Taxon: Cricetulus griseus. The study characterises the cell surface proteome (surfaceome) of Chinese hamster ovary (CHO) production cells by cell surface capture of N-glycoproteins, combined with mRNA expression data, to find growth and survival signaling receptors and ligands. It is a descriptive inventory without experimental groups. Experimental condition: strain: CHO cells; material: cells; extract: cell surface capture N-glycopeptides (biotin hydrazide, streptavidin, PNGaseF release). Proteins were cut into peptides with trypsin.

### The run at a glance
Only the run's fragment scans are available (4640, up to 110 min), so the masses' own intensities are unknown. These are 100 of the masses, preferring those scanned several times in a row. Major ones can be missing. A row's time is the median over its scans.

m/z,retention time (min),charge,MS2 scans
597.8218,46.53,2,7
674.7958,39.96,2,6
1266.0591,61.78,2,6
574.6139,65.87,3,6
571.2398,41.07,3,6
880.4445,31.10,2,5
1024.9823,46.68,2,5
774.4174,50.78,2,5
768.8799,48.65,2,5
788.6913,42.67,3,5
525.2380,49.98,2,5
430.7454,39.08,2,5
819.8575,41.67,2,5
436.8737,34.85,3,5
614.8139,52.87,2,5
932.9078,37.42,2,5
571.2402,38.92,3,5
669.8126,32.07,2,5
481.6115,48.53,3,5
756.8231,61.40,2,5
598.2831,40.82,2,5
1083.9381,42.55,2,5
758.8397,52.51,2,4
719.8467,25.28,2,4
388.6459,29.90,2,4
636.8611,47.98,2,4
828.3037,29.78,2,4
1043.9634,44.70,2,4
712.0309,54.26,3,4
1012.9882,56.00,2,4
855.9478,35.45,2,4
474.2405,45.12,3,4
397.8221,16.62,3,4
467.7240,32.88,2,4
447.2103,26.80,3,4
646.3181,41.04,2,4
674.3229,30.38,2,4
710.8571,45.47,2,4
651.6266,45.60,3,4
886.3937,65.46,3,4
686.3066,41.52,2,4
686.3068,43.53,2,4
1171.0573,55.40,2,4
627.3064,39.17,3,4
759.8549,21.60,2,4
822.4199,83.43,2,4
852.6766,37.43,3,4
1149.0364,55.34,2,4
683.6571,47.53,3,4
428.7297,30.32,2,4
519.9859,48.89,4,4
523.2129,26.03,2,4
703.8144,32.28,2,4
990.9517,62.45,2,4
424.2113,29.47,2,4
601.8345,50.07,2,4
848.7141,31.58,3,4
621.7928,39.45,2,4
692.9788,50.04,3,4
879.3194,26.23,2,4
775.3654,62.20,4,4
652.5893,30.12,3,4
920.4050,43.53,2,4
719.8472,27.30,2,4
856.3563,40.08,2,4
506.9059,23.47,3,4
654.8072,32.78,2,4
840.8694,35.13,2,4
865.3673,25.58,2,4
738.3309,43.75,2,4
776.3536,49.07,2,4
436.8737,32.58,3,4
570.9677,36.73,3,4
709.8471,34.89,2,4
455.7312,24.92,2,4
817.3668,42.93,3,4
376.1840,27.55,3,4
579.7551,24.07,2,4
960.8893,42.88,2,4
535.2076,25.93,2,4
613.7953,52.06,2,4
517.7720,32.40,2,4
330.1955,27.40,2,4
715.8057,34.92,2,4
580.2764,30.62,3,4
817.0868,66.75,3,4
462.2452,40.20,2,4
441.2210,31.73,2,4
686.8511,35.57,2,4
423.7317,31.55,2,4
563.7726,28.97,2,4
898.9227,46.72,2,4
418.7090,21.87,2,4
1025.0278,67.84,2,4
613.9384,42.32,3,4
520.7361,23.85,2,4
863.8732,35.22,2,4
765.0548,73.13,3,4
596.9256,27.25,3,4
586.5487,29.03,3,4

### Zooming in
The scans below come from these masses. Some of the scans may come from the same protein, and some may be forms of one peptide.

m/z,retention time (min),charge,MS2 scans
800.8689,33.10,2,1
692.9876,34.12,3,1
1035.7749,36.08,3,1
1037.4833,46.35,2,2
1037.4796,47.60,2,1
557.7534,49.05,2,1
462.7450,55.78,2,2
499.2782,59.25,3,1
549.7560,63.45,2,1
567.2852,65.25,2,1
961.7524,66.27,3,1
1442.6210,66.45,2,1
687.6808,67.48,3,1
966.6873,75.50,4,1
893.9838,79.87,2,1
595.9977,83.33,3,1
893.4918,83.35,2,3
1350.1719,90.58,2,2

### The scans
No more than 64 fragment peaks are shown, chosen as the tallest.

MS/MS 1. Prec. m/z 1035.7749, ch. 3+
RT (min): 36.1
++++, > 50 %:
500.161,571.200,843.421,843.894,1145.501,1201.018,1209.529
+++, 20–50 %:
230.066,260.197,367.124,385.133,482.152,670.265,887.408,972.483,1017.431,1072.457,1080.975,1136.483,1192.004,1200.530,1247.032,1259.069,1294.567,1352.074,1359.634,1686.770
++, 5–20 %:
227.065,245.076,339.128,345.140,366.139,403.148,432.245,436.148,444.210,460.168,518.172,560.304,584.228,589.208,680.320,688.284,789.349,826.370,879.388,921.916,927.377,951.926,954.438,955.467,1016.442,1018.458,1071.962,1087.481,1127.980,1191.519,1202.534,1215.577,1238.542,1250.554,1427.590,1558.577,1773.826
Call: EN(+0.98)GTDAVQEEEESPTEGSKDEPGEQGDLK
Chance of being right: 95%
Matched peaks: 227.065 (b2-H2O), 245.076 (b2), 260.197 (y2), 345.140 (internal GTDA), 385.133 (b4-H2O), 403.148 (b4), 432.245 (y4), 500.161 (b5-H2O), 518.172 (b5), 560.304 (y5), 571.200 (b6-H2O), 584.228 (internal PGEQGD), 589.208 (b6), 670.265 (b7-H2O), 680.320 (y13^2+), 688.284 (b7), 843.421 (y8), 843.894 (y16^2+), 887.408 (y17^2+), 927.377 (b9-H2O), 951.926 (y18^2+), 954.438 (y9-H2O), 1016.442 (y19^2+), 1071.962 (y20-H2O^2+), 1072.457 (y20-NH3^2+), 1080.975 (y20^2+), 1087.481 (y10), 1136.483 (y21-H2O^2+), 1145.501 (y21^2+), 1200.530 (y22-H2O^2+), 1201.018 (y22-NH3^2+), 1209.529 (y22^2+), 1215.577 (y11), 1250.554 (y23-NH3^2+), 1259.069 (y23^2+), 1294.567 (y24^2+), 1352.074 (y25^2+), 1359.634 (y13), 1686.770 (y16), 1773.826 (y17)

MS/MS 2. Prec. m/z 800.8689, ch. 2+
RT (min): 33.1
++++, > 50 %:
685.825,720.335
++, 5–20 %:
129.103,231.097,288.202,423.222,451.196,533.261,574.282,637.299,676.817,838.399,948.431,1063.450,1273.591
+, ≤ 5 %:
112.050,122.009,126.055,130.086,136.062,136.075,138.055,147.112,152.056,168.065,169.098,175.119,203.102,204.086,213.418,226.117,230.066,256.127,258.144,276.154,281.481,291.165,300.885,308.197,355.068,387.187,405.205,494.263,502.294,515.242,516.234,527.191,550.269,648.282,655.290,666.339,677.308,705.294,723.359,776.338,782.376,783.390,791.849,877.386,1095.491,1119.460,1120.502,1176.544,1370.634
Call: TEPPLN(+0.98)ATAGDQEEK
Chance of being right: 99%
Matched peaks: 129.103 (y1-H2O), 130.086 (y1-NH3), 147.112 (y1), 203.102 (a2), 231.097 (b2), 258.144 (y2-H2O), 276.154 (y2), 308.197 (internal PPL), 387.187 (y3-H2O), 423.222 (internal PPLN(+0.98)), 494.263 (internal PPLN(+0.98)A), 515.242 (y4-H2O), 516.234 (y4-NH3), 533.261 (y4), 637.299 (y12^2+), 648.282 (y5), 676.817 (y13-H2O^2+), 677.308 (y13-NH3^2+), 685.825 (y13^2+), 705.294 (y6), 776.338 (y7), 877.386 (y8), 948.431 (y9), 1063.450 (y10), 1176.544 (y11), 1273.591 (y12), 1370.634 (y13)

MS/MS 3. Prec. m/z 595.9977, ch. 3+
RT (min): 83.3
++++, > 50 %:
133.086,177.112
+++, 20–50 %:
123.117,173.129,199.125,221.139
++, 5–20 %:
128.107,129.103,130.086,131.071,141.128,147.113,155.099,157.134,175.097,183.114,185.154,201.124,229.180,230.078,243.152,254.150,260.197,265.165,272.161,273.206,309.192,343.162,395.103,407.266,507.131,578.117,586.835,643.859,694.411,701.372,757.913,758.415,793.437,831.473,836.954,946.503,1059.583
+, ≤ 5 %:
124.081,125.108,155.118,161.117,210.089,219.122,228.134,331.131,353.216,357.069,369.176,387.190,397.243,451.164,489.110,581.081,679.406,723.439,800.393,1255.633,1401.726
Call: LSALDNLLN(+0.98)HSSIFLK
Chance of being right: 99%
Matched peaks: 129.103 (y1-H2O), 130.086 (y1-NH3), 147.113 (y1), 173.129 (a2), 183.114 (b2-H2O), 201.124 (b2), 254.150 (b3-H2O), 260.197 (y2), 272.161 (b3), 343.162 (internal LDN), 387.190 (internal SALD), 407.266 (y3), 586.835 (y10^2+), 643.859 (y11^2+), 694.411 (y6), 701.372 (y12^2+), 757.913 (y13^2+), 758.415 (y13^2+ isotope), 793.437 (y14^2+), 831.473 (y7), 836.954 (y15^2+), 946.503 (y8), 1059.583 (y9), 1401.726 (y12)

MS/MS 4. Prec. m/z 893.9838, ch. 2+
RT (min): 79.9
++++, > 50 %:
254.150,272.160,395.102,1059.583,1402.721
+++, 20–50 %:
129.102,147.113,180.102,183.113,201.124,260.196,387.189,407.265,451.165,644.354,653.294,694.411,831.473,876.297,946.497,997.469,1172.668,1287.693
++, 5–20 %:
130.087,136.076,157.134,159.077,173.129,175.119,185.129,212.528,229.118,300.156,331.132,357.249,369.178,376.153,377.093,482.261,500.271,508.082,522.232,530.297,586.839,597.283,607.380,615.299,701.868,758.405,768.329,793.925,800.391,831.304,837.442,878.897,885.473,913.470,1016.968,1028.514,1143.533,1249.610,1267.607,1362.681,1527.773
Relative to scan 3, the neutral mass is about 0.98 Da heavier. The peaks in common include scan 3's y1, y2, y3, y6, y7, y8, y9 and y10^2+. Shifted by that mass, divided by the ion's charge: that scan's y11^2+ to 644.354, y12 to 1402.721, y12^2+ to 701.868, y13^2+ to 758.405, y14^2+ to 793.925.
Call: LSALDN(+0.98)LLN(+0.98)HSSIFLK
Chance of being right: 99%
Matched peaks: 129.102 (y1-H2O), 130.087 (y1-NH3), 147.113 (y1), 157.134 (internal AL-CO), 159.077 (internal SA), 173.129 (a2), 183.113 (b2-H2O), 185.129 (internal AL), 201.124 (b2), 229.118 (internal LD), 254.150 (b3-H2O), 260.196 (y2), 272.160 (b3), 300.156 (internal ALD), 387.189 (internal SALD), 407.265 (y3), 482.261 (b5-H2O), 500.271 (b5), 530.297 (y9^2+), 586.839 (y10^2+), 597.283 (b6-H2O), 607.380 (y5), 615.299 (b6), 644.354 (y11^2+), 694.411 (y6), 701.868 (y12^2+), 758.405 (y13^2+), 793.925 (y14^2+), 831.473 (y7), 837.442 (y15^2+), 885.473 (p-NH3^2+), 946.497 (y8), 1059.583 (y9), 1172.668 (y10), 1249.610 (b12-H2O), 1267.607 (b12), 1287.693 (y11), 1362.681 (b13-H2O), 1402.721 (y12), 1527.773 (b14)

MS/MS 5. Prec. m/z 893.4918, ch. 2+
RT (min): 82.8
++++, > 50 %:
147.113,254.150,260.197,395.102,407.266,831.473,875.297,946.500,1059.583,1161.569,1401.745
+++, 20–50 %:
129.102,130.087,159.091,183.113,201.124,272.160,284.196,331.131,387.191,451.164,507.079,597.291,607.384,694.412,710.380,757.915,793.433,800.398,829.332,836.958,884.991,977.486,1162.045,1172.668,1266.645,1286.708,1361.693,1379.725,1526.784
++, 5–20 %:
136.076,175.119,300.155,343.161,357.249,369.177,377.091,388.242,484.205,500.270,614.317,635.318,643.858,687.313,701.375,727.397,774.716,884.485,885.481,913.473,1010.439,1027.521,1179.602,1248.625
Same neutral mass as scan 3, in a different charge state. The peaks in common include that scan's y8, y9, y11^2+, y12, y12^2+, y13^2+, y14^2+ and y15^2+.
Call: LSALDNLLN(+0.98)HSSIFLK
Chance of being right: 99%
Matched peaks: 129.102 (y1-H2O), 130.087 (y1-NH3), 147.113 (y1), 183.113 (b2-H2O), 201.124 (b2), 254.150 (b3-H2O), 260.197 (y2), 272.160 (b3), 300.155 (internal ALD), 343.161 (internal LDN), 387.191 (internal SALD), 407.266 (y3), 500.270 (b5), 597.291 (b6-NH3), 607.384 (y5), 614.317 (b6), 643.858 (y11^2+), 694.412 (y6), 701.375 (y12^2+), 710.380 (b7-NH3), 727.397 (b7), 757.915 (y13^2+), 793.433 (y14^2+), 831.473 (y7), 836.958 (y15^2+), 884.485 (p-H2O^2+), 884.991 (p-H2O^2+ isotope), 946.500 (y8), 1059.583 (y9), 1172.668 (y10), 1179.602 (b11), 1248.625 (b12-H2O), 1266.645 (b12), 1286.708 (y11), 1361.693 (b13-H2O), 1379.725 (b13), 1401.745 (y12), 1526.784 (b14)

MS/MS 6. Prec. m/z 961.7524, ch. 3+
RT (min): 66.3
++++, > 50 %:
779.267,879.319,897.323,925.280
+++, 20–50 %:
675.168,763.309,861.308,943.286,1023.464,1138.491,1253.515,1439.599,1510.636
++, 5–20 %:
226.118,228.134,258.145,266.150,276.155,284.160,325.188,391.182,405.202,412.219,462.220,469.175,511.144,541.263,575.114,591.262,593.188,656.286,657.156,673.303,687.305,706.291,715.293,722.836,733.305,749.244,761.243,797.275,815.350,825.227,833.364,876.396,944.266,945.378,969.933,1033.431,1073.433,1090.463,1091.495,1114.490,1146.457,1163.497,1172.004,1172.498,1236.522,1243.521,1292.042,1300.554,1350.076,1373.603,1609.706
Call: SPVQEN(+0.98)SSDSNKVAWDDFLGDEADEK
Chance of being right: 99%
Matched peaks: 228.134 (internal VQ), 258.145 (y2-H2O), 266.150 (b3-H2O), 276.155 (y2), 284.160 (b3), 325.188 (internal PVQ), 391.182 (y3), 412.219 (b4), 462.220 (y4), 541.263 (b5), 591.262 (y5), 656.286 (b6), 687.305 (b13^2+), 706.291 (y6), 722.836 (b14^2+), 763.309 (y7), 876.396 (y8), 945.378 (b9), 969.933 (y17^2+), 1023.464 (y9), 1114.490 (y20^2+), 1138.491 (y10), 1146.457 (b11), 1163.497 (y21-NH3^2+), 1172.004 (y21^2+), 1172.498 (y21^2+ isotope), 1236.522 (y22^2+), 1253.515 (y11), 1292.042 (y23-NH3^2+), 1300.554 (y23^2+), 1350.076 (y24^2+), 1373.603 (b13), 1439.599 (y12), 1510.636 (y13), 1609.706 (y14)

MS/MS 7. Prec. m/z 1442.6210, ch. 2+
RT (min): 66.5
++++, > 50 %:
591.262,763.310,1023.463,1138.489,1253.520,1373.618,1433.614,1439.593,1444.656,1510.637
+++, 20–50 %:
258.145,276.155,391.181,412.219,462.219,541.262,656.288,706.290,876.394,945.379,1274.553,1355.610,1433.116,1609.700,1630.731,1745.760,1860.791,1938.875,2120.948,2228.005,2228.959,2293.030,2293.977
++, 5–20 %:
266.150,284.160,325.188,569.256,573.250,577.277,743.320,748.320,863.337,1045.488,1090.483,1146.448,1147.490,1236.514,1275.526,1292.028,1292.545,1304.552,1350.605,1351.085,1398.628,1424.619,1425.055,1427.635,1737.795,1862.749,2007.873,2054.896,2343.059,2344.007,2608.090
Call: SPVQEN(+0.98)SSDSNKVAWDDFLGDEADEK with an M+1 precursor
Chance of being right: 90%
Matched peaks: 258.145 (y2-H2O), 266.150 (b3-H2O), 276.155 (y2), 284.160 (b3), 325.188 (internal PVQ), 391.181 (y3), 412.219 (b4), 462.219 (y4), 541.262 (b5), 569.256 (internal PVQEN(+0.98)), 573.250 (y5-H2O), 591.262 (y5), 656.288 (b6), 706.290 (y6), 743.320 (b7), 763.310 (y7), 876.394 (y8), 945.379 (b9), 1023.463 (y9), 1138.489 (y10), 1146.448 (b11), 1236.514 (y22^2+), 1253.520 (y11), 1274.553 (b12), 1292.028 (y23-NH3^2+), 1304.552 (b24^2+), 1355.610 (b13-H2O), 1373.618 (b13), 1427.635 (b14-NH3), 1433.116 (p-H2O^2+), 1433.614 (p-NH3^2+), 1439.593 (y12), 1444.656 (b14), 1510.637 (y13), 1609.700 (y14), 1630.731 (b15), 1737.795 (y15), 1745.760 (b16), 1860.791 (b17), 1938.875 (y17), 2007.873 (b18), 2120.948 (b19), 2608.090 (b24)

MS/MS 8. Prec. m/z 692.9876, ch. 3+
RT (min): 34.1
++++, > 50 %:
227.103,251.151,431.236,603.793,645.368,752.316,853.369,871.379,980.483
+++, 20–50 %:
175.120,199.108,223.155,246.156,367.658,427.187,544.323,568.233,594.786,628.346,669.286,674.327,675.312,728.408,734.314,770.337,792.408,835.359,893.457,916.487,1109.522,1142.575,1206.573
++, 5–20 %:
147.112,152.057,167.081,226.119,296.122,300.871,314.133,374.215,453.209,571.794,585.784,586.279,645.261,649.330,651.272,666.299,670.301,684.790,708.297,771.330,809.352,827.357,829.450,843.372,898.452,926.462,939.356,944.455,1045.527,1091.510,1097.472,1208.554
Call: HLSN(+0.98)DTTTPESTM(+15.99)TIGQAR
Chance of being right: 98%
Matched peaks: 175.120 (y1), 199.108 (internal TP), 223.155 (a2), 227.103 (internal PE), 246.156 (y2), 251.151 (b2), 296.122 (internal PES-H2O), 314.133 (internal PES), 374.215 (y3), 427.187 (b8-H2O^2+), 431.236 (y4), 453.209 (b4), 544.323 (y5), 568.233 (b5), 571.794 (y11-CH4SO^2+), 594.786 (y11-H2O^2+), 603.793 (y11^2+), 628.346 (y6-NH3), 645.368 (y6), 651.272 (b6-H2O), 669.286 (b6), 728.408 (y7-CH4SO), 752.316 (b7-H2O), 770.337 (b7), 792.408 (y7), 829.450 (y8-CH4SO), 843.372 (b16-H2O^2+), 853.369 (b8-H2O), 871.379 (b8), 893.457 (y8), 916.487 (y9-CH4SO), 980.483 (y9), 1045.527 (y10-CH4SO), 1091.510 (y10-H2O), 1097.472 (b10), 1109.522 (y10), 1142.575 (y11-CH4SO), 1206.573 (y11)

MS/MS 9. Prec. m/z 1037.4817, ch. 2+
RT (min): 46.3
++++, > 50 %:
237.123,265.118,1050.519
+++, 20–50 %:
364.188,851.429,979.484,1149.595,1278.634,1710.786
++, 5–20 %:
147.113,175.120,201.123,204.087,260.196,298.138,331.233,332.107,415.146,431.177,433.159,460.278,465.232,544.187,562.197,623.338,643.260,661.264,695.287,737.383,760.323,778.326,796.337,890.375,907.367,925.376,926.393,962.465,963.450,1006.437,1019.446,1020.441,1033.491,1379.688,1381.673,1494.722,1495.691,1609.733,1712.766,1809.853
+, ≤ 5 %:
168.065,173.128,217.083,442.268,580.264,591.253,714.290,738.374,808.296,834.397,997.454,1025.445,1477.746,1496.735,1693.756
Call: TYVTN(+0.98)DTEVAQNNYEALK
Chance of being right: 98%
Matched peaks: 147.113 (y1), 173.128 (internal VT-CO), 201.123 (internal VT), 217.083 (internal TN(+0.98)), 237.123 (a2), 260.196 (y2), 265.118 (b2), 331.233 (y3), 332.107 (internal TN(+0.98)D), 364.188 (b3), 431.177 (internal VTN(+0.98)D), 433.159 (internal TN(+0.98)DT), 442.268 (y4-H2O), 460.278 (y4), 465.232 (b4), 580.264 (b5), 623.338 (y5), 695.287 (b6), 737.383 (y6), 778.326 (b7-H2O), 796.337 (b7), 834.397 (y7-NH3), 851.429 (y7), 907.367 (b8-H2O), 925.376 (b8), 962.465 (y8-NH3), 979.484 (y8), 1006.437 (b9-H2O), 1033.491 (y9-NH3), 1050.519 (y9), 1149.595 (y10), 1278.634 (y11), 1379.688 (y12), 1494.722 (y13), 1609.733 (y14), 1693.756 (y15-NH3), 1710.786 (y15), 1809.853 (y16)

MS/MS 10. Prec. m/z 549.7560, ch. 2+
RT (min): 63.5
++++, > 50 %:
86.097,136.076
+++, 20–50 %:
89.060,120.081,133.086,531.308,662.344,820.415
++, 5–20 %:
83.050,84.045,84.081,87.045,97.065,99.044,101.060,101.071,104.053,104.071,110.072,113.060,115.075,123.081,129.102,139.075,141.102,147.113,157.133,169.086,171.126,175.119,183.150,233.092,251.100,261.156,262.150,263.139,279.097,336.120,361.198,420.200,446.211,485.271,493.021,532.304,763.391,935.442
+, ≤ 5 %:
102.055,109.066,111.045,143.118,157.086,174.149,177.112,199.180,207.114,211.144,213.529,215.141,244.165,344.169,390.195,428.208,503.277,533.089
Call: YN(+0.98)GTMGLWR
Chance of being right: 99%
Matched peaks: 86.097 (Imm-L/I), 104.053 (Imm-M), 136.076 (Imm-Y), 175.119 (y1), 251.100 (a2), 279.097 (b2), 336.120 (b3), 344.169 (y2-NH3), 361.198 (y2), 531.308 (y4), 662.344 (y5), 763.391 (y6), 820.415 (y7), 935.442 (y8)

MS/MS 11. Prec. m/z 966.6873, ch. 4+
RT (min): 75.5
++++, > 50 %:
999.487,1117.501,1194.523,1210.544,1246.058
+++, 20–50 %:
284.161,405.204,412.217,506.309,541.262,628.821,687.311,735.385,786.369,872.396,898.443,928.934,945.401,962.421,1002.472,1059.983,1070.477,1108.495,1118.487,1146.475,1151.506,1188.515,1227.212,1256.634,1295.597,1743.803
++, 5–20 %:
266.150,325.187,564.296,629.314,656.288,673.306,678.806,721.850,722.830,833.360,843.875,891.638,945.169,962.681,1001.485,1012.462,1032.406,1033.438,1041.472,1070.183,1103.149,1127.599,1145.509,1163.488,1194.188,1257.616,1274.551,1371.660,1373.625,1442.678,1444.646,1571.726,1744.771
Against scan 6, this peptide measures about 980.48 Da heavier. Recurring here: that scan's b3, b4, b5, b6, b11, b13, b13^2+ and b14^2+. Moved by the same mass: scan 6's y2 to 1256.634 (y10 here), y3 to 1371.660 (y11 here), y4 to 1442.678 (y12 here), y5 to 1571.726 (y13 here), y7 to 1743.803 (y15 here).
Call: SPVQEN(+0.98)SSDSNKVAWDDFLGDEADEKTYNDALFR
Chance of being right: 90%
Matched peaks: 266.150 (b3-H2O), 284.161 (b3), 325.187 (internal PVQ), 412.217 (b4), 506.309 (y4), 541.262 (b5), 564.296 (y9^2+), 628.821 (y10^2+), 656.288 (b6), 678.806 (b13-NH3^2+), 687.311 (b13^2+), 721.850 (y12^2+), 722.830 (b14^2+), 735.385 (y6), 786.369 (y13^2+), 843.875 (y14^2+), 872.396 (y15^2+), 898.443 (y7), 928.934 (y16^2+), 962.421 (p-NH3^4+), 962.681 (p-NH3^4+ isotope), 999.487 (y8), 1002.472 (y17^2+), 1032.406 (b10), 1059.983 (y18^2+), 1108.495 (y29^3+), 1117.501 (y19^2+), 1127.599 (y9), 1146.475 (b11), 1151.506 (y30^3+), 1194.188 (y31^3+), 1194.523 (y31^3+ isotope), 1210.544 (y20^2+), 1227.212 (y32^3+), 1246.058 (y21^2+), 1256.634 (y10), 1274.551 (b12), 1295.597 (y22^2+), 1371.660 (y11), 1373.625 (b13), 1442.678 (y12), 1444.646 (b14), 1571.726 (y13), 1743.803 (y15)

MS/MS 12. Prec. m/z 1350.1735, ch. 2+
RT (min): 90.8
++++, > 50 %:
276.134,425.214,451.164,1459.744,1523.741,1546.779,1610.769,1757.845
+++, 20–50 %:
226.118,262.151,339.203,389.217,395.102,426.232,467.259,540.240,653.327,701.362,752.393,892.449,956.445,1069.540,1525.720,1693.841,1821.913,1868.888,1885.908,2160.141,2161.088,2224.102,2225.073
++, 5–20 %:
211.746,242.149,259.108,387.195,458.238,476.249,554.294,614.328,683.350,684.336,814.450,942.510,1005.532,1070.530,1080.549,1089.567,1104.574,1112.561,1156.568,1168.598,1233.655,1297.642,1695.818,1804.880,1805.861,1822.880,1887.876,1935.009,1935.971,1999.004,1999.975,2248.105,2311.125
Call: FQISPQLQFSPEEVLGM(+15.99)VLN(+0.98)YSR
Chance of being right: 99%
Matched peaks: 226.118 (internal PQ), 242.149 (internal QI), 259.108 (b2-NH3), 262.151 (y2), 276.134 (b2), 339.203 (internal PQL), 389.217 (b3), 425.214 (y3), 426.232 (internal QISP), 458.238 (b4-H2O), 467.259 (internal PQLQ), 476.249 (b4), 540.240 (y4), 614.328 (internal PQLQF), 653.327 (y5), 683.350 (b6-H2O), 684.336 (b6-NH3), 701.362 (b6), 752.393 (y6), 814.450 (b7), 892.449 (y8-CH4SO), 942.510 (b8), 956.445 (y8), 1005.532 (y9-CH4SO), 1069.540 (y9), 1080.549 (y19-CH4SO^2+), 1089.567 (b9), 1112.561 (y19^2+), 1168.598 (y10), 1233.655 (y11-CH4SO), 1297.642 (y11), 1459.744 (y13-CH4SO), 1523.741 (y13), 1546.779 (y14-CH4SO), 1610.769 (y14), 1693.841 (y15-CH4SO), 1757.845 (y15), 1821.913 (y16-CH4SO), 1868.888 (y16-NH3), 1885.908 (y16), 1999.004 (y17), 2160.141 (b19), 2224.102 (y19), 2311.125 (y20)

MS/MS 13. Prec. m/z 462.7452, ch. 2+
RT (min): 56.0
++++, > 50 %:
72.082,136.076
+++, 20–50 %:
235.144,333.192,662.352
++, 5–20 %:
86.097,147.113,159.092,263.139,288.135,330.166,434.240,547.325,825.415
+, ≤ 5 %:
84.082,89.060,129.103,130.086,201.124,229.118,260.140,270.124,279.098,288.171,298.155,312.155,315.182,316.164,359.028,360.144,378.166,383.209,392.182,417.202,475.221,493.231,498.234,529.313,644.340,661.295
Call: VYN(+0.98)ITWK
Chance of being right: 99%
Matched peaks: 72.082 (Imm-V), 84.082 (Imm-K-NH3), 86.097 (Imm-L/I), 129.103 (y1-H2O), 130.086 (y1-NH3), 136.076 (Imm-Y), 147.113 (y1), 159.092 (Imm-W), 201.124 (internal N(+0.98)I-CO), 229.118 (internal N(+0.98)I), 235.144 (a2), 260.140 (internal TW-CO), 263.139 (b2), 270.124 (internal TW-H2O), 279.098 (internal YN(+0.98)), 288.135 (internal TW), 312.155 (internal N(+0.98)IT-H2O), 315.182 (y2-H2O), 316.164 (y2-NH3), 330.166 (internal N(+0.98)IT), 333.192 (y2), 378.166 (b3), 392.182 (internal YN(+0.98)I), 434.240 (y3), 493.231 (internal YN(+0.98)IT), 529.313 (y4-H2O), 547.325 (y4), 644.340 (y5-H2O), 662.352 (y5), 825.415 (y6)

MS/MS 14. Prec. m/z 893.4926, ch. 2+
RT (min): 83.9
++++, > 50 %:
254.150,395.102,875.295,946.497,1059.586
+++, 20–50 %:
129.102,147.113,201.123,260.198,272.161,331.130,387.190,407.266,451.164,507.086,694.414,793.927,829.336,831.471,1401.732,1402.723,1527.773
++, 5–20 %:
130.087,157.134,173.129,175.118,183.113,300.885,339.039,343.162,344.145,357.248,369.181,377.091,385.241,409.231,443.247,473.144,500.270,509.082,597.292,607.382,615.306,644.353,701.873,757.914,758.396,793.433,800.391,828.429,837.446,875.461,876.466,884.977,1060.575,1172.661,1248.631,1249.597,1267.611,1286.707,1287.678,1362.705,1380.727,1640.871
The same neutral mass as scan 3, in a different charge state. Shared peaks include scan 3's y3, y6, y7, y8, y9, y12, y13^2+ and y14^2+.
Call: LSALDNLLN(+0.98)HSSIFLK
Chance of being right: 99%
Matched peaks: 129.102 (y1-H2O), 130.087 (y1-NH3), 147.113 (y1), 173.129 (a2), 183.113 (b2-H2O), 201.123 (b2), 254.150 (b3-H2O), 260.198 (y2), 272.161 (b3), 343.162 (internal LDN), 357.248 (a4), 385.241 (b4), 387.190 (internal SALD), 407.266 (y3), 500.270 (b5), 597.292 (b6-NH3), 607.382 (y5), 694.414 (y6), 757.914 (y13^2+), 793.433 (y14^2+), 828.429 (y15-NH3^2+), 831.471 (y7), 884.977 (p-NH3^2+), 946.497 (y8), 1059.586 (y9), 1172.661 (y10), 1248.631 (b12-H2O), 1249.597 (b12-NH3), 1286.707 (y11), 1362.705 (b13-NH3), 1401.732 (y12), 1402.723 (y12 isotope)

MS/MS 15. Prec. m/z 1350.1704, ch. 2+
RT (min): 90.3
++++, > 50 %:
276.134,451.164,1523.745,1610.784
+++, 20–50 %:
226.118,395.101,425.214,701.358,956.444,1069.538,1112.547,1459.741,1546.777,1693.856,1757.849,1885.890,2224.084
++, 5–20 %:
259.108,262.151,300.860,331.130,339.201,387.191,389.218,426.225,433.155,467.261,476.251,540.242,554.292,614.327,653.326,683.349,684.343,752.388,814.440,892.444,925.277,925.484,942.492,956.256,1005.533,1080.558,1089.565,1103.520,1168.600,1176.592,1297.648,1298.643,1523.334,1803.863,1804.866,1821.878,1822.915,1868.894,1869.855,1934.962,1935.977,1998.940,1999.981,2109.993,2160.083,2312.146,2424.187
The same precursor as scan 12. Recurring here: that scan's y10, y11, y13, y14, y15, y16, y19 and y19^2+.
Call: FQISPQLQFSPEEVLGM(+15.99)VLN(+0.98)YSR
Chance of being right: 99%
Matched peaks: 226.118 (internal PQ), 259.108 (b2-NH3), 262.151 (y2), 276.134 (b2), 339.201 (internal PQL), 389.218 (b3), 425.214 (y3), 467.261 (internal PQLQ), 476.251 (b4), 540.242 (y4), 614.327 (internal PQLQF), 653.326 (y5), 683.349 (b6-H2O), 684.343 (b6-NH3), 701.358 (b6), 752.388 (y6), 814.440 (b7), 892.444 (y8-CH4SO), 925.484 (b8-NH3), 942.492 (b8), 956.444 (y8), 1005.533 (y9-CH4SO), 1069.538 (y9), 1089.565 (b9), 1112.547 (y19^2+), 1168.600 (y10), 1176.592 (b10), 1297.648 (y11), 1298.643 (y11 isotope), 1459.741 (y13-CH4SO), 1523.745 (y13), 1546.777 (y14-CH4SO), 1610.784 (y14), 1757.849 (y15), 1868.894 (y16-NH3), 1885.890 (y16), 2109.993 (y18-NH3), 2160.083 (b19), 2224.084 (y19), 2424.187 (y21)

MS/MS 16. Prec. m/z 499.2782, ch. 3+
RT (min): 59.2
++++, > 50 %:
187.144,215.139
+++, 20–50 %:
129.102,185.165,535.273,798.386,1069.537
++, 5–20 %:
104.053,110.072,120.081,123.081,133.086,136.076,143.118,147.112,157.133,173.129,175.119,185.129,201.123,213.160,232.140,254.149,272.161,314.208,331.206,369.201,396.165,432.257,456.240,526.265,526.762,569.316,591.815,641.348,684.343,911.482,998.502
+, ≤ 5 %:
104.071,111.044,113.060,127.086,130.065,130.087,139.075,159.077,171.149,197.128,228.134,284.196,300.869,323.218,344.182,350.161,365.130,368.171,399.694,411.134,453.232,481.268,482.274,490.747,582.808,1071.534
Call: TLVIASLNN(+0.98)HTVGR
Chance of being right: 95%
Matched peaks: 110.072 (Imm-H), 157.133 (internal IA-CO), 159.077 (internal AS), 173.129 (internal SL-CO), 175.119 (y1), 185.129 (internal IA), 185.165 (internal LV-CO), 187.144 (a2), 197.128 (b2-H2O), 201.123 (internal SL), 213.160 (internal LV), 215.139 (b2), 228.134 (internal LN), 232.140 (y2), 254.149 (internal IAS-H2O), 272.161 (internal IAS), 284.196 (internal VIA), 314.208 (b3), 331.206 (y3), 399.694 (y7^2+), 432.257 (y4), 456.240 (y8^2+), 490.747 (y9-H2O^2+), 526.265 (y10-H2O^2+), 526.762 (y10-NH3^2+), 535.273 (y10^2+), 569.316 (y5), 582.808 (y11-H2O^2+), 591.815 (y11^2+), 641.348 (y12^2+), 684.343 (y6), 798.386 (y7), 998.502 (y9), 1069.537 (y10)

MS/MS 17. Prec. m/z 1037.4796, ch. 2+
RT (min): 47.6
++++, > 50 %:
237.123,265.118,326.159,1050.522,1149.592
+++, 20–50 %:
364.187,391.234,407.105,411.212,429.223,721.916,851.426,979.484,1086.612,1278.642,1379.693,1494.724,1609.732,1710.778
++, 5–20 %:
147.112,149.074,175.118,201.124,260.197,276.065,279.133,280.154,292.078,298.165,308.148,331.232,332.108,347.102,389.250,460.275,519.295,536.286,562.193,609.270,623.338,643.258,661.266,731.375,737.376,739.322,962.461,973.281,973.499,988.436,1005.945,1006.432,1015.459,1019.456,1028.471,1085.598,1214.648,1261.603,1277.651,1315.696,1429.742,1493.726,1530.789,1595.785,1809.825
The same precursor as scan 9. Recurring here: that scan's y7, y8, y9, y10, y11, y12, y14 and y15.
Call: TYVTN(+0.98)DTEVAQNNYEALK
Chance of being right: 99%
Matched peaks: 147.112 (y1), 201.124 (internal VT), 237.123 (a2), 260.197 (y2), 265.118 (b2), 331.232 (y3), 332.108 (internal TN(+0.98)D), 364.187 (b3), 460.275 (y4), 623.338 (y5), 737.376 (y6), 851.426 (y7), 962.461 (y8-NH3), 979.484 (y8), 1006.432 (b9-H2O), 1028.471 (p-H2O^2+), 1050.522 (y9), 1149.592 (y10), 1261.603 (y11-NH3), 1278.642 (y11), 1379.693 (y12), 1609.732 (y14), 1710.778 (y15)

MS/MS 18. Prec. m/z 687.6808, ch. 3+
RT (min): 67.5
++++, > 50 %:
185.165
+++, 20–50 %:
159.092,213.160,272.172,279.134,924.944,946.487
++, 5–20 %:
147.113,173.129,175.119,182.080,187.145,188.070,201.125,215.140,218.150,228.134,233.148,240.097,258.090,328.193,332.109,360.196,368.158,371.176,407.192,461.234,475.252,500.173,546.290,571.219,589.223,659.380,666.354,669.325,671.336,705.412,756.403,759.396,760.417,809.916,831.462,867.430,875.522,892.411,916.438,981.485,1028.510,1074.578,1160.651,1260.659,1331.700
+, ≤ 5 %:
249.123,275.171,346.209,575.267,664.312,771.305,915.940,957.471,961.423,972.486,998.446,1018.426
Call: VIN(+0.98)DTWAWKN(+0.98)ATLAEQAK
Chance of being right: 99%
Matched peaks: 147.113 (y1), 159.092 (Imm-W), 185.165 (a2), 187.145 (internal TL-CO), 201.125 (y2-NH3), 213.160 (b2), 215.140 (internal TL), 218.150 (y2), 332.109 (internal N(+0.98)DT), 346.209 (y3), 475.252 (y4), 546.290 (y5), 659.380 (y6), 666.354 (y12^2+), 759.396 (y13^2+), 760.417 (y7), 809.916 (y14^2+), 831.462 (y8), 867.430 (y15^2+), 915.940 (y16-H2O^2+), 916.438 (y16-NH3^2+), 924.944 (y16^2+), 946.487 (y9), 972.486 (y17-H2O^2+), 981.485 (y17^2+), 1074.578 (y10), 1260.659 (y11), 1331.700 (y12)

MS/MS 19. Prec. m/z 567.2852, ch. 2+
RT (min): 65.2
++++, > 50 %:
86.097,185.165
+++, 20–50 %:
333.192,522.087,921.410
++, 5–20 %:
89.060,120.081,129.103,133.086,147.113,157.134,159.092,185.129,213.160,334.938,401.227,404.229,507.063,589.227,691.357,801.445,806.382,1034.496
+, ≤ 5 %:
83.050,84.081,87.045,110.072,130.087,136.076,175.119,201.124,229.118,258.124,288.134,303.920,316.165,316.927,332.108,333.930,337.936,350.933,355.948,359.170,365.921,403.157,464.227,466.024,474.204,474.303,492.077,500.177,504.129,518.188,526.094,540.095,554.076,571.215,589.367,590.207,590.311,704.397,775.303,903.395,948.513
Against scan 18, the neutral mass is about 927.46 Da lighter. The peaks in common include that scan's b2 and y1. Shifted by that mass: scan 18's y11 to 333.192 (y2 here), y12 to 404.229 (y3 here).
Call: VIN(+0.98)DTWAWK
Chance of being right: 99%
Matched peaks: 84.081 (Imm-K-NH3), 86.097 (Imm-L/I), 129.103 (y1-H2O), 130.087 (y1-NH3), 147.113 (y1), 159.092 (Imm-W), 185.165 (a2), 201.124 (internal IN(+0.98)-CO), 213.160 (b2), 229.118 (internal IN(+0.98)), 258.124 (internal WA), 288.134 (internal TW), 316.165 (y2-NH3), 332.108 (internal N(+0.98)DT), 333.192 (y2), 359.170 (internal TWA), 404.229 (y3), 518.188 (internal N(+0.98)DTW), 590.311 (y4), 691.357 (y5), 806.382 (y6), 903.395 (y7-H2O), 921.410 (y7), 1034.496 (y8)

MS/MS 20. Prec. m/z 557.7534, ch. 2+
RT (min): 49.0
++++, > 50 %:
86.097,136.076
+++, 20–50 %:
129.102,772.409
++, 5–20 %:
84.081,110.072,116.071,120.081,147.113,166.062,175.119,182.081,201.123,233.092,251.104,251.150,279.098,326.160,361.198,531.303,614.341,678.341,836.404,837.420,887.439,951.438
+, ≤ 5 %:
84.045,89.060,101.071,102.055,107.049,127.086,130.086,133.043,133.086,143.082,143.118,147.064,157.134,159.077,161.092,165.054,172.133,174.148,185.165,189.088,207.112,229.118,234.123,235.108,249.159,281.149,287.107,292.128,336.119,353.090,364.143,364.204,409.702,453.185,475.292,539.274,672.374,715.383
Relative to scan 10, this peptide measures about 15.99 Da heavier. Shared peaks include scan 10's b2, b3, y1, y2 and y4. Shifted by that mass: scan 10's y5 to 678.341, y7 to 836.404, y8 to 951.438.
Call: YN(+0.98)GTM(+15.99)GLWR
Chance of being right: 99%
Matched peaks: 86.097 (Imm-L/I), 136.076 (Imm-Y), 159.077 (internal GT), 175.119 (y1), 251.104 (a2), 279.098 (b2), 336.119 (b3), 361.198 (y2), 409.702 (y7-H2O^2+), 531.303 (y4), 614.341 (y5-CH4SO), 678.341 (y5), 715.383 (y6-CH4SO), 772.409 (y7-CH4SO), 836.404 (y7), 887.439 (y8-CH4SO), 951.438 (y8)

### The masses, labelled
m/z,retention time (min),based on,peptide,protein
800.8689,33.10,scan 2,TEPPLN(+0.98)ATAGDQEEK,HYOU1
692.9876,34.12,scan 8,HLSN(+0.98)DTTTPESTM(+15.99)TIGQAR,Tmem248
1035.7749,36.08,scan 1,EN(+0.98)GTDAVQEEEESPTEGSKDEPGEQGDLK,HYOU1
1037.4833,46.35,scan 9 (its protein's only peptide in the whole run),TYVTN(+0.98)DTEVAQNNYEALK,Ctsa (rests on one peptide)
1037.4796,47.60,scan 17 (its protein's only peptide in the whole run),TYVTN(+0.98)DTEVAQNNYEALK,Ctsa (rests on one peptide)
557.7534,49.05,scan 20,YN(+0.98)GTM(+15.99)GLWR,Cldnd1
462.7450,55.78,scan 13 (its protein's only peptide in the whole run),VYN(+0.98)ITWK,MLV-related proviral Env polyprotein-like (A0A9J7GZP1) (rests on one peptide)
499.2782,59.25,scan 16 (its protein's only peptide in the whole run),TLVIASLNN(+0.98)HTVGR,Boc (rests on one peptide)
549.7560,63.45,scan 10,YN(+0.98)GTMGLWR,Cldnd1
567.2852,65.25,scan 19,VIN(+0.98)DTWAWK,HYOU1
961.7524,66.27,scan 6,SPVQEN(+0.98)SSDSNKVAWDDFLGDEADEK,Cldnd1
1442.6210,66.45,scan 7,SPVQEN(+0.98)SSDSNKVAWDDFLGDEADEK with an M+1 precursor,Cldnd1
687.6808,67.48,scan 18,VIN(+0.98)DTWAWKN(+0.98)ATLAEQAK,HYOU1
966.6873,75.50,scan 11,SPVQEN(+0.98)SSDSNKVAWDDFLGDEADEKTYNDALFR,Cldnd1
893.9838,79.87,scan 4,LSALDN(+0.98)LLN(+0.98)HSSIFLK,HYOU1
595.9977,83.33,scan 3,LSALDNLLN(+0.98)HSSIFLK,HYOU1
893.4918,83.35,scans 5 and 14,LSALDNLLN(+0.98)HSSIFLK,HYOU1
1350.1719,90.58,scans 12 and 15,FQISPQLQFSPEEVLGM(+15.99)VLN(+0.98)YSR,HYOU1

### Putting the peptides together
- Scans 1, 2, 3, 4, 5, 12, 14, 15, 18 and 19: 6 peptides of Hypoxia up-regulated protein 1 (HYOU1, Q60432). These scans cover residues 136-158, 595-623, 822-837, 860-877 and 926-940 of its 999 residues.
- Scans 6, 7, 10, 11 and 20: 3 peptides of Claudin domain-containing protein 1 (Cldnd1, A0A3L7HS96). These scans cover residues 37-79 of its 253 residues.